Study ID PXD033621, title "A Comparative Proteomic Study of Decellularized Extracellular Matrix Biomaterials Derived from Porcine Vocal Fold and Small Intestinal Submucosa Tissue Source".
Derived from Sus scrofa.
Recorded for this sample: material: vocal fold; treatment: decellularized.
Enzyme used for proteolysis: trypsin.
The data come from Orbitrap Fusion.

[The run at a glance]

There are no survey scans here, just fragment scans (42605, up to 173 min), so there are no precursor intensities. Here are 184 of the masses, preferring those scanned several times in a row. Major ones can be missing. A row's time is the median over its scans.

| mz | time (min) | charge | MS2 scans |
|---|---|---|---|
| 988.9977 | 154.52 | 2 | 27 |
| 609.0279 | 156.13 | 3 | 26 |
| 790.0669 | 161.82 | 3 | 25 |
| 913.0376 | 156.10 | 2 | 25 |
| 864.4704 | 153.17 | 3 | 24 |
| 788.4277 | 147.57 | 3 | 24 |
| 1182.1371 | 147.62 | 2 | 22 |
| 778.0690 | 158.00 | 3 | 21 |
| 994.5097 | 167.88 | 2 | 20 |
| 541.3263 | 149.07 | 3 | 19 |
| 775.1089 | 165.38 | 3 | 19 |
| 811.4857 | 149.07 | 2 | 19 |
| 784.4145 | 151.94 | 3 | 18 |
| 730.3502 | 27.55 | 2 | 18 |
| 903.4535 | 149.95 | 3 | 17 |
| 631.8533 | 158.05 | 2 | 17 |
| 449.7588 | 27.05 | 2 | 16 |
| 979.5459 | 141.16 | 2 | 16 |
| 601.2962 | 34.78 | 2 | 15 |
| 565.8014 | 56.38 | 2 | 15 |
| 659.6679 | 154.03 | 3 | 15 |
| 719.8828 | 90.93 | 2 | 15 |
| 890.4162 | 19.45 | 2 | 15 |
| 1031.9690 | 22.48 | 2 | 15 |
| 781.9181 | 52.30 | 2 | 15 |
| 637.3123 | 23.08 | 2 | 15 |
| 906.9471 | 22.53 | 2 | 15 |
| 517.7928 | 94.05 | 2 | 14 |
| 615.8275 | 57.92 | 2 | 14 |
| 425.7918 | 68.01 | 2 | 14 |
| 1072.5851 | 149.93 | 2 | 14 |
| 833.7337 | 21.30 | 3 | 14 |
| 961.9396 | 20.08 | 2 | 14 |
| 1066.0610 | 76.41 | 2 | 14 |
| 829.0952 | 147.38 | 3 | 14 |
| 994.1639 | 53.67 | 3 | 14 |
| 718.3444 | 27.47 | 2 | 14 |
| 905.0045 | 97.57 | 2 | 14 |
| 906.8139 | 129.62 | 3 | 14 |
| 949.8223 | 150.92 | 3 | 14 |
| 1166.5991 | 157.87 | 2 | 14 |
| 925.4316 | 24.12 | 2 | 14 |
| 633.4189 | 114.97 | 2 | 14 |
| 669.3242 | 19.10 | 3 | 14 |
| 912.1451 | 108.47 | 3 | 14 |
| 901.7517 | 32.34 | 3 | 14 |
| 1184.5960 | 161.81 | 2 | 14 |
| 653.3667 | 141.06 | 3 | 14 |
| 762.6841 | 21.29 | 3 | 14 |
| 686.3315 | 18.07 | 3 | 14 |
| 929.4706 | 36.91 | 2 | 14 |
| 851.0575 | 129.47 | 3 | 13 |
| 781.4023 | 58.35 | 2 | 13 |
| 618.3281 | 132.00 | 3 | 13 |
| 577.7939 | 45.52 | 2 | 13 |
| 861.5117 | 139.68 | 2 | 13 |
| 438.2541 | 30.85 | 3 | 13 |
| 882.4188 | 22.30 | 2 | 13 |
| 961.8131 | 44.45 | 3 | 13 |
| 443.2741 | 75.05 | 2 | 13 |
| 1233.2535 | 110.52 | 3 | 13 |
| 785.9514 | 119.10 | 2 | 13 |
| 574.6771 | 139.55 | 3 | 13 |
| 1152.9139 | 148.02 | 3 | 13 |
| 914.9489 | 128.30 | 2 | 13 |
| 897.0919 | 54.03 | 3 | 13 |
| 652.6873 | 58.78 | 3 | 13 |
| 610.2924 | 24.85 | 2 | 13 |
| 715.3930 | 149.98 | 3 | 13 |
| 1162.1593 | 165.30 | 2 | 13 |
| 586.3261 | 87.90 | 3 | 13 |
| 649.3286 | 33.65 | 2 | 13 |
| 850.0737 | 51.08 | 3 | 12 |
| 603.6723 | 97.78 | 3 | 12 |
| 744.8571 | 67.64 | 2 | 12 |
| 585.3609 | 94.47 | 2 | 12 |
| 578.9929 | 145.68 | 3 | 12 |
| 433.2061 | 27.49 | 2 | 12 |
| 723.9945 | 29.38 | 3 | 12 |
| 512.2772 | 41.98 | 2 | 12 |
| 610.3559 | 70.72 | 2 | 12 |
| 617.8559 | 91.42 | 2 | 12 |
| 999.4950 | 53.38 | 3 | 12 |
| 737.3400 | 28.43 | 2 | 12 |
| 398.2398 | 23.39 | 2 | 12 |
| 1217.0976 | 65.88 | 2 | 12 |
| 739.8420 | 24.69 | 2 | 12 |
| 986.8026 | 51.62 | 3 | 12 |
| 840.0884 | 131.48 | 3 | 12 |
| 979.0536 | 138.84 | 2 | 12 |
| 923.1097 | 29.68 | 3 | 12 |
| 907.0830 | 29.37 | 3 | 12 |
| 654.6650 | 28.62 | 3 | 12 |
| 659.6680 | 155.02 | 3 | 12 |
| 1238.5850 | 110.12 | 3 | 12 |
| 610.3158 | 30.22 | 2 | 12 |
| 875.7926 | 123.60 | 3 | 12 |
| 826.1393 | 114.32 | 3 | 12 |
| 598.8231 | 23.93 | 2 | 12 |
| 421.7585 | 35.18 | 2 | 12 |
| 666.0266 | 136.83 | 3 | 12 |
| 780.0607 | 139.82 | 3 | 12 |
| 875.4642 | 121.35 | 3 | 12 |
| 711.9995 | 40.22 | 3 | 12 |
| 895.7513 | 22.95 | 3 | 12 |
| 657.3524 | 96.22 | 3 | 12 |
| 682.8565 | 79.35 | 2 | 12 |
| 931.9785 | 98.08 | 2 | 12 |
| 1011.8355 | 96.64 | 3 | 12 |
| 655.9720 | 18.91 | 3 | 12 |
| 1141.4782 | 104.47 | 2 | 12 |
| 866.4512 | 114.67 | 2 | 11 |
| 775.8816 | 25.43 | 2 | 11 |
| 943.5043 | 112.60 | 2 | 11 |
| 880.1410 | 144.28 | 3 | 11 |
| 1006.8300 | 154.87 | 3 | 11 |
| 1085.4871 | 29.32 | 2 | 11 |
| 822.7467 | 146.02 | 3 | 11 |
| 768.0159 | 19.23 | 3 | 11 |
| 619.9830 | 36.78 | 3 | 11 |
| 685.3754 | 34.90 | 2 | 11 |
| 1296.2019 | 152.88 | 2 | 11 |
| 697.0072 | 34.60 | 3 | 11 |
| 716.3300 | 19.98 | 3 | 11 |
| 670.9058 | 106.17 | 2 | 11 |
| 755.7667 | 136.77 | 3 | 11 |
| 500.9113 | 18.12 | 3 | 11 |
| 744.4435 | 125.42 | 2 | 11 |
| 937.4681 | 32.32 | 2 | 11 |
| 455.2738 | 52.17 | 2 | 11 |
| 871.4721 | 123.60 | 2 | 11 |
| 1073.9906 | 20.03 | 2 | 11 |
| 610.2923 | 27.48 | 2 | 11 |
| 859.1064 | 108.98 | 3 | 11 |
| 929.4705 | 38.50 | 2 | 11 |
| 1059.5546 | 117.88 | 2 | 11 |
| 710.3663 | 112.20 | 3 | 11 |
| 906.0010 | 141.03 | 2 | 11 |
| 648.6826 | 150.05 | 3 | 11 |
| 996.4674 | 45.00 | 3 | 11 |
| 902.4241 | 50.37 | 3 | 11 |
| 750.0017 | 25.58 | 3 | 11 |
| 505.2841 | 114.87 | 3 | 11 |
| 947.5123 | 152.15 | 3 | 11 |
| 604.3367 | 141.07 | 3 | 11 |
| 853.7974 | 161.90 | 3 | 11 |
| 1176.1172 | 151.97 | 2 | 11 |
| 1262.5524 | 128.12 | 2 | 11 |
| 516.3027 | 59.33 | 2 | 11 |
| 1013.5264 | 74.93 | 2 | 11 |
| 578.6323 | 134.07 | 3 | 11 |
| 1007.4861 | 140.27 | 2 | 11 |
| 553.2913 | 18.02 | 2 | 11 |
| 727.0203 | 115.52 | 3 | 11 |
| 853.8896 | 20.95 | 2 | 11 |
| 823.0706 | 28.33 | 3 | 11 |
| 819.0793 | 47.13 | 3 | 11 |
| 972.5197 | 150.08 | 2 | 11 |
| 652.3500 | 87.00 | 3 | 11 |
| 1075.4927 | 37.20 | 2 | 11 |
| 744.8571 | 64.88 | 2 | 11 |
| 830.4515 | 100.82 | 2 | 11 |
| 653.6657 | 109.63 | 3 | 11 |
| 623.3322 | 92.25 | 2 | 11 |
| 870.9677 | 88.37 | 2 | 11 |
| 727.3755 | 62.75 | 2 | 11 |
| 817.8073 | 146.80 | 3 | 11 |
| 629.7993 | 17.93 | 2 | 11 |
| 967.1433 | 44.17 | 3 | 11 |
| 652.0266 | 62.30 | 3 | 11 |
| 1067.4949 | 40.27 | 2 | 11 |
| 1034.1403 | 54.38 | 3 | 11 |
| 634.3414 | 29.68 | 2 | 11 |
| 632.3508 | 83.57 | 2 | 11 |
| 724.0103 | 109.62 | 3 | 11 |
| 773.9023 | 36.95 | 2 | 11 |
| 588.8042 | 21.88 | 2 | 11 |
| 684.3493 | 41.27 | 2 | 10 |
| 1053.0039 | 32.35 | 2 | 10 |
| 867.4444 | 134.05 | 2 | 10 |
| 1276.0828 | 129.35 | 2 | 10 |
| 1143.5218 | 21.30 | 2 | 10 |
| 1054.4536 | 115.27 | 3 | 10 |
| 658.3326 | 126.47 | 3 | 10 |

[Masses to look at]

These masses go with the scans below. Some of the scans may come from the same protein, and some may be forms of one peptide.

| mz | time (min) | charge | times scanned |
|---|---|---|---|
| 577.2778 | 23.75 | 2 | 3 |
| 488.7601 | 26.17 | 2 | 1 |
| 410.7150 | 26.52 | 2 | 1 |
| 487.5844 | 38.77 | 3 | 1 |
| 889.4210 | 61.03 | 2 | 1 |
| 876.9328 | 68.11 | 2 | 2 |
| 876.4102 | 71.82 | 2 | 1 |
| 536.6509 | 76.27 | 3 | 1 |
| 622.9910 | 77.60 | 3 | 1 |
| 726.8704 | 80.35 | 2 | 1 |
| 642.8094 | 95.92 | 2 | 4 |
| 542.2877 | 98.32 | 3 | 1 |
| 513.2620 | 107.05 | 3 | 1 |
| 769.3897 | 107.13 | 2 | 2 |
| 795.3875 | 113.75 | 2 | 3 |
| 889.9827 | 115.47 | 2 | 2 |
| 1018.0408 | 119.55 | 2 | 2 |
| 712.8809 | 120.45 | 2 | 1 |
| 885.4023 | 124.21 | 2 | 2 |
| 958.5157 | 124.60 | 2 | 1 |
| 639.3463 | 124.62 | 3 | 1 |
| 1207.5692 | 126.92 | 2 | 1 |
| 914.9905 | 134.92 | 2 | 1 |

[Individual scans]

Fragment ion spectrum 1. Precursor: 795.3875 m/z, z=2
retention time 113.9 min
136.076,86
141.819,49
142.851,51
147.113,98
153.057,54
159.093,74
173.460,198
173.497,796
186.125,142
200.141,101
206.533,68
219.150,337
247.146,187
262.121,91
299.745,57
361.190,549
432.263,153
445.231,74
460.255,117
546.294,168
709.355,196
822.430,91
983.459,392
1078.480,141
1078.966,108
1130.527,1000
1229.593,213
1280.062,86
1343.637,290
Peak labels: y1 +K 147.113 | y5 546.294 | y6 +Y 709.355 | y7 +L 822.430 | y8 +C[Carboxymethyl] 983.459 | y9 +F 1130.527 | y10 +V 1229.593 | y11 +N 1343.637 | b2 +VF 247.146 | b3 +N 361.190 | b4 +V 460.255 | a2 219.150 | a4 432.263 | int. FN 262.121 | Y immonium 136.076
Best hit: VFNVFC[Carboxymethyl]LYGNVEK
Probability correct: 0.99

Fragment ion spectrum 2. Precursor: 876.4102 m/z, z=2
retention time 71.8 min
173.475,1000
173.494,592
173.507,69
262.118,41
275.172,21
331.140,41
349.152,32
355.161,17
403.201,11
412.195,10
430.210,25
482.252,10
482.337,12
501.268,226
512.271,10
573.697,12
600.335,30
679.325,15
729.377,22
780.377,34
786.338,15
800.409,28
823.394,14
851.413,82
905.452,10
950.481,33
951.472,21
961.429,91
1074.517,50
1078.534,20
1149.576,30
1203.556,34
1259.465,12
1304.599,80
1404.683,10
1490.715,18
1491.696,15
Peak labels: y2 +QK 275.172 | y4 +PE 501.268 | y5 +V 600.335 | y6 +E 729.377 | y7 +A 800.409 | y8 +C[Carboxymethyl] 961.429 | y9 +L 1074.517 | y10 +E 1203.556 | y11 +T 1304.599 | y13 +SV 1490.715 | b2 +FN 262.118 | b3 +S 349.152 | b3-H2O 331.140 | b4-H2O 430.210 | int. PEQ 355.161
Best hit: FNSVTELC[Carboxymethyl]AEVPEQK
Probability correct: 0.99

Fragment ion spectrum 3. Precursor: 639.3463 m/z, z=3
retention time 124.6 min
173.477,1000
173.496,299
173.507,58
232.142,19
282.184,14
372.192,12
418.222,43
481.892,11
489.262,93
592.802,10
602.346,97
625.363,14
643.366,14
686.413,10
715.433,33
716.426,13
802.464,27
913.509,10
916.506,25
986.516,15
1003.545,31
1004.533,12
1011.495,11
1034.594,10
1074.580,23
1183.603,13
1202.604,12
Peak labels: y2 +GR 232.142 | y3 +W 418.222 | y4 +A 489.262 | y5 +I 602.346 | y6 +L 715.433 | y7 +S 802.464 | y8 +N 916.506 | y9 +S 1003.545 | y10 +A 1074.580 | b6 643.366 | b9 +AQA 913.509 | y9-NH3 986.516 | b3-H2O 282.184 | b6-H2O 625.363 | b12-H2O 1183.603
Best hit: VSITELAQASNSLIAWGR
Probability correct: 0.99

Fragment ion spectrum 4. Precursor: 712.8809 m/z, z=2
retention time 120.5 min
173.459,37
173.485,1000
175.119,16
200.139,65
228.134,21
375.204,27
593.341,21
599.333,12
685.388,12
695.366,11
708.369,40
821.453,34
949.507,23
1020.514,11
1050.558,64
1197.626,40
Peak labels: y1 +R 175.119 | y5 593.341 | y6 +D 708.369 | y7 +L 821.453 | y8 +Q 949.507 | y9 +T 1050.558 | y10 +F 1197.626 | b2 +NL 228.134 | b3 +F 375.204 | a2 200.139
Best hit: NLFTQLDSAFIR
Probability correct: 0.99

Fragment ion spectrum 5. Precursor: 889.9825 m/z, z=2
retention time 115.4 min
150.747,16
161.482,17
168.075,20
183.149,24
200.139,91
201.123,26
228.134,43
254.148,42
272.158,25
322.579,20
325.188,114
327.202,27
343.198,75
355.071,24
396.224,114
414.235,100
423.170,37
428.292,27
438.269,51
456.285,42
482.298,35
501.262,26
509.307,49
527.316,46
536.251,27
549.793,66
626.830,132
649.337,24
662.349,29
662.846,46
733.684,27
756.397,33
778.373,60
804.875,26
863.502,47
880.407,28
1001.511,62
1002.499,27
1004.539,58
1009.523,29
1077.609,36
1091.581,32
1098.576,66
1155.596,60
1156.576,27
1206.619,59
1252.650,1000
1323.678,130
Peak labels: y8 1001.511 | y8++ 501.262 | y9 +P 1098.576 | y9++ 549.793 | y10 +G 1155.596 | y11 +P 1252.650 | y11++ 626.830 | y12 +A 1323.678 | y12++ 662.349 | b4 343.198 | b5 +L 456.285 | b6 +A 527.316 | b4-H2O 325.188 | b5-H2O 438.269 | b6-H2O 509.307 | int. IS 201.123 | y12++ isotope 662.846
Best hit: AAISLAPGPPPFGLEWR
Probability correct: 0.90

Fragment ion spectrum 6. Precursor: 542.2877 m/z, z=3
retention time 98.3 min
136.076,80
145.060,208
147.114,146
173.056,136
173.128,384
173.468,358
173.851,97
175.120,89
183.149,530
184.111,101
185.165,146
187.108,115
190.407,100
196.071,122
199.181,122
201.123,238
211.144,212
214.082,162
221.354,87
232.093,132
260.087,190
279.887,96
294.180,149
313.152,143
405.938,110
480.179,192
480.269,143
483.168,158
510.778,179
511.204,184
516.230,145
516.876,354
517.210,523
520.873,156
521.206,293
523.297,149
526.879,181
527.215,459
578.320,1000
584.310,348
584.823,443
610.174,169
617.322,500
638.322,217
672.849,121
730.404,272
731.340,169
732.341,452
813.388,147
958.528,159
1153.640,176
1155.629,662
Peak labels: y1 +K 147.114 | y2 +F 294.180 | y4 +WH 617.322 | y5 +I 730.404 | y9 1155.629 | y9++ 578.320 | b2 +DG 173.056 | b3 +S 260.087 | a2 145.060 | a3 232.093 | int. PTN 313.152
Best hit: DGSPIPTNIIWHFK
Probability correct: 0.99

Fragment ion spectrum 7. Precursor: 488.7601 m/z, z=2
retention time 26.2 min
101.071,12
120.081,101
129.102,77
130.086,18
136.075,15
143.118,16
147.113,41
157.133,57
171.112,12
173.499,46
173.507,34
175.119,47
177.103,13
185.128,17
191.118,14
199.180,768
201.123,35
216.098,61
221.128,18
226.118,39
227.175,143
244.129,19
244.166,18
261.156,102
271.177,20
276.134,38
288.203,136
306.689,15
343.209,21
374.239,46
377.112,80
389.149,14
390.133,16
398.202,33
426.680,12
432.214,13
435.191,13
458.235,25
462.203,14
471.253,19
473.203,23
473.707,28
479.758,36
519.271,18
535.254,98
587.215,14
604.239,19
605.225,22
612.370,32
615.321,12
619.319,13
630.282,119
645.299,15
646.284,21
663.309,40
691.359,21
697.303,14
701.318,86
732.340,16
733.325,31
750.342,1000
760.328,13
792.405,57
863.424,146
Peak labels: y1 +K 147.113 | y2 +N 261.156 | y3 +L 374.239 | y4 +C[Carboxymethyl] 535.254 | y5 +Q 663.309 | y6 +S 750.342 | y7 +I 863.424 | y7++ 432.214 | b2 +II 227.175 | y1-H2O 129.102 | y1-NH3 130.086 | y2-NH3 244.129 | y5-NH3 646.284 | y6-H2O 732.340 | y6-NH3 733.325 | a2 199.180 | parent-H2O++ 479.758 | int. IS 201.123 | int. SQ 216.098 | int. SQC[Carboxymethyl] 377.112 | int. C[Carboxymethyl]LN 389.149 | Q immonium 101.071
Best hit: IISQC[Carboxymethyl]LNK
Probability correct: 0.99

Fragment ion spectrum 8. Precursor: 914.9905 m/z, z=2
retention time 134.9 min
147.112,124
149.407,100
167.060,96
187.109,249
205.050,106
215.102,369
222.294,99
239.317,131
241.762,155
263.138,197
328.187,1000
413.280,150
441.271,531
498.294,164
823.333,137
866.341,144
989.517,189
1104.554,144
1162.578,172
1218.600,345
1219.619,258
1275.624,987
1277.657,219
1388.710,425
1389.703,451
Peak labels: y1 +K 147.112 | y9 989.517 | y10 +D 1104.554 | y12 +GG 1218.600 | y13 +G 1275.624 | y14 +L 1388.710 | b2 +DV 215.102 | b3 +L 328.187 | b4 +I 441.271 | a2 187.109 | y14 isotope 1389.703
Best hit: DVLILGGGDGGILC[Carboxymethyl]EIVK
Probability correct: 0.90

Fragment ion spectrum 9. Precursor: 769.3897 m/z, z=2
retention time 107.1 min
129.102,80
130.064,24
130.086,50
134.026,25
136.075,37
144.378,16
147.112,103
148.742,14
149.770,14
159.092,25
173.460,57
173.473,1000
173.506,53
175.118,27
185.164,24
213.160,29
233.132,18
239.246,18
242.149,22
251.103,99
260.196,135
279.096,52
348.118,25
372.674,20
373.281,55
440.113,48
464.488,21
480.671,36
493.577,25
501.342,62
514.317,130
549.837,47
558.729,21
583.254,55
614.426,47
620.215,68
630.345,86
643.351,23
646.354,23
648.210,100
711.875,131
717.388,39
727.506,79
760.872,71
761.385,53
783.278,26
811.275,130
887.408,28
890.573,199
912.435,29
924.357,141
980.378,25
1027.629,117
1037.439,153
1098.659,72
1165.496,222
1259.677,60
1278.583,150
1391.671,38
Peak labels: y1 +K 147.112 | y2 +L 260.196 | y3 +L 373.281 | y4 +Q 501.342 | y5 +I 614.426 | y6 +L 727.506 | y7 +Y 890.573 | y8 +H 1027.629 | y8++ 514.317 | y9 +A 1098.659 | y9++ 549.837 | y10 +C[Carboxymethyl] 1259.677 | y10++ 630.345 | y11++ +Y 711.875 | b2 +DY 279.096 | b3 +C[Carboxymethyl] 440.113 | b5 +AH 648.210 | b6 +Y 811.275 | b7 +L 924.357 | b8 +I 1037.439 | b9 +Q 1165.496 | b9++ 583.254 | b10 +L 1278.583 | b11 +L 1391.671 | y1-H2O 129.102 | y1-NH3 130.086 | a2 251.103 | a5 620.215 | a6 783.278 | parent-NH3++ 760.872 | int. IQ 242.149 | Y immonium 136.075
Best hit: DYC[Carboxymethyl]AHYLIQLLK
Probability correct: 0.99

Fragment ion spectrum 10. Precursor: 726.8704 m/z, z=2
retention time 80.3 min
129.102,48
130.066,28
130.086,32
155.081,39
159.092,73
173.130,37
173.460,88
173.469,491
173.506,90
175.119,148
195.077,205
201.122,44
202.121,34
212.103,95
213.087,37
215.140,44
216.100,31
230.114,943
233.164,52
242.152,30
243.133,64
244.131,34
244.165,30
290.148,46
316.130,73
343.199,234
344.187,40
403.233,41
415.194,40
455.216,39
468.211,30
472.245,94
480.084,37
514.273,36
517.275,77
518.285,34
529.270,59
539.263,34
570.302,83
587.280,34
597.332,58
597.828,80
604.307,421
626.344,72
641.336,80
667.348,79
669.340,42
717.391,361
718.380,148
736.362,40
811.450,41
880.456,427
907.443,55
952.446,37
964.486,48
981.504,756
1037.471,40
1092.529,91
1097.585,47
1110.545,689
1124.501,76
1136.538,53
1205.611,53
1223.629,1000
Peak labels: y1 +R 175.119 | y2 +D 290.148 | y3 +L 403.233 | y4 +N 517.275 | y5 +S 604.307 | y6 +I 717.391 | y7 +Y 880.456 | y8 +T 981.504 | y9 +E 1110.545 | y10 +L 1223.629 | b2 +TQ 230.114 | b3 +L 343.199 | b4 +E 472.245 | b6 +TY 736.362 | y5-NH3 587.280 | y8-NH3 964.486 | y9-H2O 1092.529 | y10-H2O 1205.611 | y11-H2O++ 667.348 | b2-H2O 212.103 | b2-NH3 213.087 | b4-NH3 455.216 | a2 202.121 | int. IS-CO 173.130 | int. IS 201.122 | int. LE-CO 215.140 | int. QL 242.152 | int. LE 243.133
Best hit: TQLETYISNLDR
Probability correct: 0.99

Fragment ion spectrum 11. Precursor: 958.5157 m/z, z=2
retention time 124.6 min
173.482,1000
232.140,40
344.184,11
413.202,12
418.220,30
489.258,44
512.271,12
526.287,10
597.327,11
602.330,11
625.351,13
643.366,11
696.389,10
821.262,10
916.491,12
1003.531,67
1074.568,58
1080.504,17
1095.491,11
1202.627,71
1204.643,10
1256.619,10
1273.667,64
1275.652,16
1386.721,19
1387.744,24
Same neutral mass as scan 3, at another charge and at about the same time. The peaks in common include scan 3's b6, y2, y3, y4, y8, y9 and y10.
Peak labels: y2 +GR 232.140 | y3 +W 418.220 | y4 +A 489.258 | y8 916.491 | y9 +S 1003.531 | y10 +A 1074.568 | y11 +Q 1202.627 | y12 +A 1273.667 | b6 643.366 | y12-NH3 1256.619 | b5-H2O 512.271 | b6-H2O 625.351 | b7-H2O 696.389 | int. ITE 344.184
Best hit: VSITELAQASNSLIAWGR
Probability correct: 0.99

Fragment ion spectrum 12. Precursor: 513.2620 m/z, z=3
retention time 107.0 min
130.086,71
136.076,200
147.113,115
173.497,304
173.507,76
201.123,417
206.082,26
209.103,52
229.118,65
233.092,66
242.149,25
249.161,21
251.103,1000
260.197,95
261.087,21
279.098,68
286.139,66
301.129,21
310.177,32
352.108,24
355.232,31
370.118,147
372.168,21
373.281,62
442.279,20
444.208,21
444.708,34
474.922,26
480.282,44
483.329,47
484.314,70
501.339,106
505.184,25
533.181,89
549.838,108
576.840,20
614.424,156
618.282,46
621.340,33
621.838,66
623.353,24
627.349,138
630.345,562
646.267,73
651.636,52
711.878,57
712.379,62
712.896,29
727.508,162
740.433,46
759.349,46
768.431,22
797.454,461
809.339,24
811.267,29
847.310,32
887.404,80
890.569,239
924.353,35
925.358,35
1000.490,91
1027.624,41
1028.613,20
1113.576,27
Same neutral mass as scan 9, in a different charge state and at about the same time. Shared peaks include that scan's y4, y5, y6, y7, y8, y9++, y10++ and y11++.
Peak labels: y1 +K 147.113 | y2 +L 260.197 | y3 +L 373.281 | y4 +Q 501.339 | y5 +I 614.424 | y6 +L 727.508 | y7 +Y 890.569 | y8 +H 1027.624 | y9++ +A 549.838 | y10++ +C[Carboxymethyl] 630.345 | y11++ +Y 711.878 | y11+++ 474.922 | b2 +DY 279.098 | b6 811.267 | b7 +L 924.353 | y1-NH3 130.086 | y4-H2O 483.329 | y4-NH3 484.314 | b2-H2O 261.087 | a2 251.103 | int. AH 209.103 | int. IQ 242.149 | int. HY 301.129 | int. LIQ 355.232 | int. C[Carboxymethyl]AH 370.118 | int. AHY 372.168 | int. YC[Carboxymethyl]AH 533.181 | Y immonium 136.076 | y11++ isotope 712.379 | b7 isotope 925.358
Best hit: DYC[Carboxymethyl]AHYLIQLLK
Probability correct: 0.99
Further peaks fit a co-eluting peptide: DLGLFGLYK (2+), giving b2 229.118 | b3 286.139 | y2 310.177 | y4 480.282 | y5 627.349 | y6 740.433 | y7 797.454

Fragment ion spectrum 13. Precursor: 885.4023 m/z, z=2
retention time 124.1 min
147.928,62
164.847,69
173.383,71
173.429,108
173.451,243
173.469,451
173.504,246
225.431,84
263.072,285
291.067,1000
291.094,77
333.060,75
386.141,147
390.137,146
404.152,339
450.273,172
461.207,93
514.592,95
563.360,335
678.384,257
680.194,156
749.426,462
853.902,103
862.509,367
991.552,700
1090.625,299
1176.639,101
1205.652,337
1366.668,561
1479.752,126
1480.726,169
Peak labels: y4 450.273 | y5 +L 563.360 | y6 +D 678.384 | y7 +A 749.426 | y8 +L 862.509 | y9 +E 991.552 | y10 +V 1090.625 | y11 +D 1205.652 | y12 +C[Carboxymethyl] 1366.668 | y13 +L 1479.752 | b2 +C[Carboxymethyl]E 291.067 | b3 +L 404.152 | b5 +C[Carboxymethyl]D 680.194 | b3-H2O 386.141 | a2 263.072 | int. LC[Carboxymethyl]D 390.137
Best hit: C[Carboxymethyl]ELC[Carboxymethyl]DVELADLGFVK
Probability correct: 0.99

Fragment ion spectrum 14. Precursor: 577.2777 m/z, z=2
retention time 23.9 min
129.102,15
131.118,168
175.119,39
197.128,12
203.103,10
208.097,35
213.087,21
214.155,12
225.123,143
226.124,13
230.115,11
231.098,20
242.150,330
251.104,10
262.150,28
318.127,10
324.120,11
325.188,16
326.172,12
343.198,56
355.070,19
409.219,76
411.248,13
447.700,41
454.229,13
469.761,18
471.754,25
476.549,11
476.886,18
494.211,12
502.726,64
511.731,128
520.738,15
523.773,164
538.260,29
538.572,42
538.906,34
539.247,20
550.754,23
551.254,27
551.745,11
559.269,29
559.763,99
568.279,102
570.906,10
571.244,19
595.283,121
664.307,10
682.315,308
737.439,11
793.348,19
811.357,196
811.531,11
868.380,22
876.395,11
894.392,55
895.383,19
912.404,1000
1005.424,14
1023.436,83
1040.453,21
Peak labels: y1 +R 175.119 | y2 +S 262.150 | y3 +F 409.219 | y4 +E 538.260 | y5 +G 595.283 | y6 +S 682.315 | y7 +E 811.357 | y8 +T 912.404 | y9++ +Q 520.738 | b2 +LQ 242.150 | b3 +T 343.198 | b5 +ES 559.269 | y6-H2O 664.307 | y7-H2O 793.348 | y8-H2O 894.392 | y8-NH3 895.383 | y8-H2O++ 447.700 | y9-NH3 1023.436 | y9-H2O++ 511.731 | b2-NH3 225.123 | b3-H2O 325.188 | b3-NH3 326.172 | b4-H2O 454.229 | a2 214.155 | int. TE-CO 203.103 | int. TE-H2O 213.087 | int. QT 230.115 | int. TE 231.098 | int. TES 318.127 | b2-NH3 isotope 226.124
Best hit: LQTESGEFSR
Probability correct: 0.99

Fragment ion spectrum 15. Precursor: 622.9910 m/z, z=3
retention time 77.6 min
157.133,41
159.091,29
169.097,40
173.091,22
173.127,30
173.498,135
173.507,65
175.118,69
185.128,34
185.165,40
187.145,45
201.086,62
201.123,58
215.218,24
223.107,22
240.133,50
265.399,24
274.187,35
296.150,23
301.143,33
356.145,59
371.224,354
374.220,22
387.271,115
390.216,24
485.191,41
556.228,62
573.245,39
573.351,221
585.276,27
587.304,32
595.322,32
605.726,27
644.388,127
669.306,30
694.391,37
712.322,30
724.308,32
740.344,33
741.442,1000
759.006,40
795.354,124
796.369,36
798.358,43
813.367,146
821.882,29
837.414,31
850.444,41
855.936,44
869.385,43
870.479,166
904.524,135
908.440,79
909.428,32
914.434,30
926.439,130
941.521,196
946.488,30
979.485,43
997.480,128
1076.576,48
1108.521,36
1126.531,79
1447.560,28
Peak labels: y1 +R 175.118 | y2 +V 274.187 | y3 +L 387.271 | y4 +W 573.351 | y5 +A 644.388 | y6 +P 741.442 | y6++ 371.224 | y7 +E 870.479 | y8 +A 941.521 | b7 813.367 | b8 +L 926.439 | b9 +A 997.480 | b10 +E 1126.531 | b2-H2O 240.133 | b3-H2O++ 169.097 | b6-H2O 724.308 | b7-H2O 795.354 | b8-H2O 908.440 | b8-NH3 909.428 | b9-H2O 979.485 | b10-H2O 1108.521 | int. AL-CO 157.133 | int. EA-CO 173.091 | int. AL 185.128 | int. EA 201.086 | int. PEE 356.145 | int. PEEE 485.191 | int. PEEEA 556.228 | int. PEEEAL 669.306 | W immonium 159.091
Best hit: EKPEEEALAEPAWLVR
Probability correct: 0.99

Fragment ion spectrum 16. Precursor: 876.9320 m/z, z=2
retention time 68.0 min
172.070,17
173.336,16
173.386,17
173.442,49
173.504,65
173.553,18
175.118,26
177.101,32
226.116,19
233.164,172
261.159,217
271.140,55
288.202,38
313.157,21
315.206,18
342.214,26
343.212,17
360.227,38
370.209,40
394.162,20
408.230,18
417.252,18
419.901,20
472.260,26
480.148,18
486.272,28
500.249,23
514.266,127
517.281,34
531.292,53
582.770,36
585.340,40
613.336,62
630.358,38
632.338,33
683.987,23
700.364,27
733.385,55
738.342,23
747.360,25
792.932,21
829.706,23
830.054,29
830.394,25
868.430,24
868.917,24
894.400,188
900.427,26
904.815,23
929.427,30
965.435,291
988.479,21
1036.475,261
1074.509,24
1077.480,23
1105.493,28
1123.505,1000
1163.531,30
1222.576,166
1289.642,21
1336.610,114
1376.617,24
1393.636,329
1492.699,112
Peak labels: y1 +R 175.118 | y2 +L 288.202 | y5 +SQE 632.338 | y6 +T 733.385 | y7 +C[Carboxymethyl] 894.400 | y8 +A 965.435 | y9 +A 1036.475 | y10 +S 1123.505 | y11 +V 1222.576 | y13 +GN 1393.636 | y14 +V 1492.699 | b2 +IF 261.159 | b3 +V 360.227 | b4 +G 417.252 | b5 +N 531.292 | b6 +V 630.358 | b13 1336.610 | y10-H2O 1105.493 | y13-NH3 1376.617 | y14-NH3++ 738.342 | b3-H2O 342.214 | b5-NH3 514.266 | b6-NH3 613.336 | b7-NH3 700.364 | a2 233.164 | parent-NH3++ 868.430 | int. GN 172.070 | int. VGN 271.140 | int. VGNV 370.209
Best hit: IFVGNVSAAC[Carboxymethyl]TSQELR
Probability correct: 0.99

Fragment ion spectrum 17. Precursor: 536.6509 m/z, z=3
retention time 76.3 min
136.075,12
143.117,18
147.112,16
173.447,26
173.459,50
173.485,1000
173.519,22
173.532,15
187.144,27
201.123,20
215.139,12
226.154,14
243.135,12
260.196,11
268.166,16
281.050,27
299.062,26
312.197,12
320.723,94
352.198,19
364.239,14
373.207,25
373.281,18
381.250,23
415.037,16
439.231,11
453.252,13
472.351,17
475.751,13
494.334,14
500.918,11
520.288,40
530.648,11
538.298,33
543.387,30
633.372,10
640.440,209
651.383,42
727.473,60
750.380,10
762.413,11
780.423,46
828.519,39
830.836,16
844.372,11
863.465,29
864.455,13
Peak labels: y1 +K 147.112 | y2 +L 260.196 | y3 +L 373.281 | y3++ 187.144 | y4 +V 472.351 | y5 +A 543.387 | y6 +P 640.440 | y6++ 320.723 | y7 +S 727.473 | y7++ 364.239 | y8 +T 828.519 | b2 +TI 215.139 | b3 +H 352.198 | b4 +S 439.231 | b5 +V 538.298 | b6 +L 651.383 | b7 +E 780.423 | b5-H2O 520.288 | b6-H2O 633.372 | b7-H2O 762.413 | b8-H2O 863.465 | b9-H2O++ 475.751 | parent-H2O+++ 530.648 | int. PAV 268.166 | int. PAVL 381.250 | int. PAVLL 494.334
Best hit: TIHSVLETSPAVLLK
Probability correct: 0.99

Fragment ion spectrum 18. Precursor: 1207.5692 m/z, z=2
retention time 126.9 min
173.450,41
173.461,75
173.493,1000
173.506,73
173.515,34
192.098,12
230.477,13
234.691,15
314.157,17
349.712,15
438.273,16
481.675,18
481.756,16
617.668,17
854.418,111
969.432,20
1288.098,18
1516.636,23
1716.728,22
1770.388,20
Peak labels: y7 854.418 | y8 +D 969.432 | y13 1516.636 | y15 +EA 1716.728
Best hit: FPLNLLEAC[Carboxymethyl]SGEIDPQFGYSR
Probability correct: 0.60
Alternatives: something else (prob. 0.40)

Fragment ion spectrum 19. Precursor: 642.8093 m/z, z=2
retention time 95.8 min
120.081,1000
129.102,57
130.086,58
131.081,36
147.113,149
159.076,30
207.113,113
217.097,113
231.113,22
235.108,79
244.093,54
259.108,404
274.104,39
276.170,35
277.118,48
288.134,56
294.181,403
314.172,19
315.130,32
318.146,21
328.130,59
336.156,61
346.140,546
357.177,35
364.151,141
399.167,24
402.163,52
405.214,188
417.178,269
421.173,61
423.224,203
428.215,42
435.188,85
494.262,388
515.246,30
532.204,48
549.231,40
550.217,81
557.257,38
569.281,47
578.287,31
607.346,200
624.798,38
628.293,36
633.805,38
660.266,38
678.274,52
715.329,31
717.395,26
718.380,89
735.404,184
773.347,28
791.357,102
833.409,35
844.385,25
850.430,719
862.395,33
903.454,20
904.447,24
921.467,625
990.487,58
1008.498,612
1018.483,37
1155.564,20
Peak labels: y1 +K 147.113 | y2 +F 294.181 | y3 +E 423.224 | y4 +A 494.262 | y5 +I 607.346 | y6 +Q 735.404 | y7 +D 850.430 | y8 +A 921.467 | y9 +S 1008.498 | y10 +F 1155.564 | y10++ 578.287 | b2 +[Acetyl]-SF 277.118 | b3 +S 364.151 | b4 +A 435.188 | b5 +D 550.217 | b6 +Q 678.274 | b7 +I 791.357 | b8 +A 862.395 | y1-H2O 129.102 | y1-NH3 130.086 | y2-H2O 276.170 | y3-H2O 405.214 | y6-H2O 717.395 | y6-NH3 718.380 | y7-NH3 833.409 | y8-H2O 903.454 | y8-NH3 904.447 | y9-H2O 990.487 | y10-H2O++ 569.281 | b2-H2O 259.108 | b3-H2O 346.140 | b4-H2O 417.178 | b5-H2O 532.204 | b6-H2O 660.266 | b7-H2O 773.347 | b8-H2O 844.385 | a3 336.156 | parent-H2O++ 633.805 | int. SA-CO 131.081 | int. SA 159.076 | int. FS-CO 207.113 | int. FS-H2O 217.097 | int. FS 235.108 | int. DQ 244.093 | int. SAD 274.104 | int. IAE 314.172 | int. ADQ 315.130 | int. DQI 357.177 | int. SADQ 402.163 | int. FSAD 421.173 | int. ADQI 428.215 | F immonium 120.081
Best hit: [Acetyl]-SFSADQIAEFK
Probability correct: 0.99

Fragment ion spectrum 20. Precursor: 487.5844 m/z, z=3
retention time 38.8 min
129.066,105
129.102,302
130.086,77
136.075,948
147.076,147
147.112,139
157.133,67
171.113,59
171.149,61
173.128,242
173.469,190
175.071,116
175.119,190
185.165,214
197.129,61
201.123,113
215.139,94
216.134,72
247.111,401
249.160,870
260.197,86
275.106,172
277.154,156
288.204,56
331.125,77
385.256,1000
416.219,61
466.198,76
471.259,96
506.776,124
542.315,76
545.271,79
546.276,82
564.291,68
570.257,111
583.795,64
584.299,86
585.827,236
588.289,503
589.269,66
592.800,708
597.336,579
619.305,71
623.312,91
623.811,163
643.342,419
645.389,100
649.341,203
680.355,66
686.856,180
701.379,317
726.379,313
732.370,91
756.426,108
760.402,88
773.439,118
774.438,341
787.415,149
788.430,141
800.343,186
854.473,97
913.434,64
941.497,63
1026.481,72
Peak labels: y1 +R 175.119 | y2 +L 288.204 | y3 +P 385.256 | y5 +PD 597.336 | y6 +E 726.379 | y7 +K 854.473 | y8++ +S 471.259 | y9++ +A 506.776 | y10++ +D 564.291 | y11++ +G 592.800 | y12++ +L 649.341 | b2 +YL 277.154 | y11-H2O++ 583.795 | a2 249.160 | int. LG 171.113 | int. SK 216.134 | int. GDAS 331.125 | Y immonium 136.075 | y11-H2O++ isotope 584.299
Best hit: YLGDASKEPDPLR
Probability correct: 0.99

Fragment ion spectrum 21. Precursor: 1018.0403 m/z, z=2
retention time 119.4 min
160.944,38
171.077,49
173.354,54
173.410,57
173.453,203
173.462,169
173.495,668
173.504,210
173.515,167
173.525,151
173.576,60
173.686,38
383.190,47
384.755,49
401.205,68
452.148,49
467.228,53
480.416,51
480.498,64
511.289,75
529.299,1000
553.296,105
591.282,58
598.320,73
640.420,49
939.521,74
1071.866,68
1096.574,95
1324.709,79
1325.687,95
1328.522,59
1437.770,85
Peak labels: y5 529.299 | y10 1096.574 | y13 +LDL 1437.770 | b6 598.320 | b9 +LDL 939.521 | y5-H2O 511.289 | b5-H2O 467.228
Best hit: LGQDALLDLSFAYVPPTSK
Probability correct: 0.60
Alternatives: something else (prob. 0.40)

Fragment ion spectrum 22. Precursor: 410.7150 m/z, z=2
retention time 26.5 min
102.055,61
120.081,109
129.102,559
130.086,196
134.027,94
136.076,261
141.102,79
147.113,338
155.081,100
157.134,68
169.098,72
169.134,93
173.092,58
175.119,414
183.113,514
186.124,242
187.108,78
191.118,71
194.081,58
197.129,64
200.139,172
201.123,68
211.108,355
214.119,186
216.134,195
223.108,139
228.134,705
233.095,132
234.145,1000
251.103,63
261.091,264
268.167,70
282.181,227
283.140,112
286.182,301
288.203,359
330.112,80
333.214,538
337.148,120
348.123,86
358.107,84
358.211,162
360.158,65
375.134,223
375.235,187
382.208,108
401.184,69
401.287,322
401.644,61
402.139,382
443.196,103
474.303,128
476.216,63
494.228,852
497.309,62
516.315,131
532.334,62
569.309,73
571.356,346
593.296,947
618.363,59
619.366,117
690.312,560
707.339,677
Peak labels: y1 +K 147.113 | y2 +S 234.145 | y3 +V 333.214 | y4 +C[Carboxymethyl] 494.228 | y5 +V 593.296 | y6 +N 707.339 | b2 +LN 228.134 | y1-H2O 129.102 | y1-NH3 130.086 | y2-H2O 216.134 | y4-H2O 476.216 | y6-NH3 690.312 | b2-NH3 211.108 | a2 200.139 | int. VS-H2O 169.098 | int. NV-CO 186.124 | int. VS 187.108 | int. NV 214.119 | int. VC[Carboxymethyl]-CO 233.095 | int. VC[Carboxymethyl] 261.091 | int. C[Carboxymethyl]VS-H2O 330.112 | int. C[Carboxymethyl]VS 348.123 | int. VC[Carboxymethyl]V 360.158 | int. NVC[Carboxymethyl] 375.134
Best hit: LNVC[Carboxymethyl]VSK
Probability correct: 0.99

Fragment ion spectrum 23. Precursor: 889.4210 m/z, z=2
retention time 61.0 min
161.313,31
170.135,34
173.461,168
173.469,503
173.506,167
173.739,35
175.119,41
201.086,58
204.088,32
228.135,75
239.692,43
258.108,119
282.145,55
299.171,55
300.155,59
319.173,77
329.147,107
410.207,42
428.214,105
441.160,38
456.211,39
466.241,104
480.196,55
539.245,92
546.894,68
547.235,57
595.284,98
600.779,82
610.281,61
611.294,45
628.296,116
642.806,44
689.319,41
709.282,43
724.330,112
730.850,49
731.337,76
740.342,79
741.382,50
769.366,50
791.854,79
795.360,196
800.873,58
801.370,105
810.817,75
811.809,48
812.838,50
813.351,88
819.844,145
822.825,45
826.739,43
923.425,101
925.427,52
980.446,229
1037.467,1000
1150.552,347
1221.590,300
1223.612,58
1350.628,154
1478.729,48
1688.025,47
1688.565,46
Peak labels: y1 +R 175.119 | y3 +SG 319.173 | y4 +F 466.241 | y5 +E 595.284 | y6 +E 724.330 | y7 +A 795.360 | y8 +Q 923.425 | y9 +G 980.446 | y10 +G 1037.467 | y11 +L 1150.552 | y12 +A 1221.590 | y12++ 611.294 | y13 +E 1350.628 | b2 +EA 201.086 | b3 +V 300.155 | b4 +Q 428.214 | b6 +EA 628.296 | b7 +L 741.382 | y14-H2O++ 730.850 | y14-NH3++ 731.337 | b3-H2O 282.145 | b4-H2O 410.207 | b5-H2O 539.245 | b6-H2O 610.281 | int. VQ 228.135 | int. QE 258.108 | int. AVQ 299.171 | int. QEA 329.147
Best hit: EAVQEALGGQAEEFSGR
Probability correct: 0.99

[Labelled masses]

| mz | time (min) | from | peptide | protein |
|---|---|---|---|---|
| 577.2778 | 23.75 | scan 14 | LQTESGEFSR | MYH4 (or a close relative) |
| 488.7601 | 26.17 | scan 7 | IISQC[Carboxymethyl]LNK | NADH dehydrogenase [ubiquinone] iron-sulfur protein 2, mitochondrial (A0A480XQH6) |
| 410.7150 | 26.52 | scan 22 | LNVC[Carboxymethyl]VSK | HNRNPL |
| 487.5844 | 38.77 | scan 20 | YLGDASKEPDPLR | NDUFB7 |
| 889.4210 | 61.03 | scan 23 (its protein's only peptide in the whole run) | EAVQEALGGQAEEFSGR | Cytochrome P450 (A0A8D1IK22) (rests on one peptide) |
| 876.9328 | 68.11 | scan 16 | IFVGNVSAAC[Carboxymethyl]TSQELR | RBM14 |
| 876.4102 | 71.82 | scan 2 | FNSVTELC[Carboxymethyl]AEVPEQK | GALNT4 |
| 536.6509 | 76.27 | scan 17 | TIHSVLETSPAVLLK | GALNT4 |
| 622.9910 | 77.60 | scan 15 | EKPEEEALAEPAWLVR | SEC16A |
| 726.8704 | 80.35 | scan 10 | TQLETYISNLDR | GALNT4 |
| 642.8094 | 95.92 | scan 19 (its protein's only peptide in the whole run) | [Acetyl]-SFSADQIAEFK | Myosin light chain 1/3, skeletal muscle isoform (A0A8D1JT38) (rests on one peptide) |
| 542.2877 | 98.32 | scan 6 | DGSPIPTNIIWHFK | GALNT4 |
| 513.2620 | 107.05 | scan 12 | DYC[Carboxymethyl]AHYLIQLLK | NDUFB7 |
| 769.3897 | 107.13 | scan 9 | DYC[Carboxymethyl]AHYLIQLLK | NDUFB7 |
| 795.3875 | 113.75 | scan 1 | VFNVFC[Carboxymethyl]LYGNVEK | HNRNPL |
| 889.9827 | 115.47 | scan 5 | AAISLAPGPPPFGLEWR | Tapasin (A0A8D0SI13) |
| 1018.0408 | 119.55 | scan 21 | LGQDALLDLSFAYVPPTSK (uncertain) | Tapasin (A0A8D0SI13), if the peptide is right |
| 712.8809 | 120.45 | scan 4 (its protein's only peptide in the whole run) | NLFTQLDSAFIR | Aldehyde dehydrogenase (A0A4X1SZ63) (rests on one peptide) |
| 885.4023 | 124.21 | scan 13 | C[Carboxymethyl]ELC[Carboxymethyl]DVELADLGFVK | LIM and senescent cell antigen-like-containing domain protein 2 (A0A481BEJ4) |
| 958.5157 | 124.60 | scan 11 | VSITELAQASNSLIAWGR | DDRGK1 |
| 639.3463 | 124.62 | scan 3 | VSITELAQASNSLIAWGR | DDRGK1 |
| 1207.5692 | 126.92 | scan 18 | FPLNLLEAC[Carboxymethyl]SGEIDPQFGYSR (uncertain) | ATP1B3, if the peptide is right |
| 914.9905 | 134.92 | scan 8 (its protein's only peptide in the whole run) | DVLILGGGDGGILC[Carboxymethyl]EIVK | Spermine synthase (A0A8D0Q843) (rests on one peptide) |

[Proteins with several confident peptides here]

- Scans 1 and 22: 2 peptides of Heterogeneous nuclear ribonucleoprotein L (HNRNPL, A0A4X1T2K0). These scans cover residues 433-445 and 483-489 of its 623 residues.
- Scans 2, 6, 10 and 17: 4 peptides of Polypeptide N-acetylgalactosaminyltransferase (GALNT4, A0A8D0U8X5). These scans cover residues 158-172, 188-199, 500-514 and 525-538 of its 582 residues.
- Scans 9, 12 and 20: 2 peptides of NADH dehydrogenase [ubiquinone] 1 beta subcomplex subunit 7 (NDUFB7, F1SCH1). These scans cover residues 9-21 and 57-68 of its 137 residues.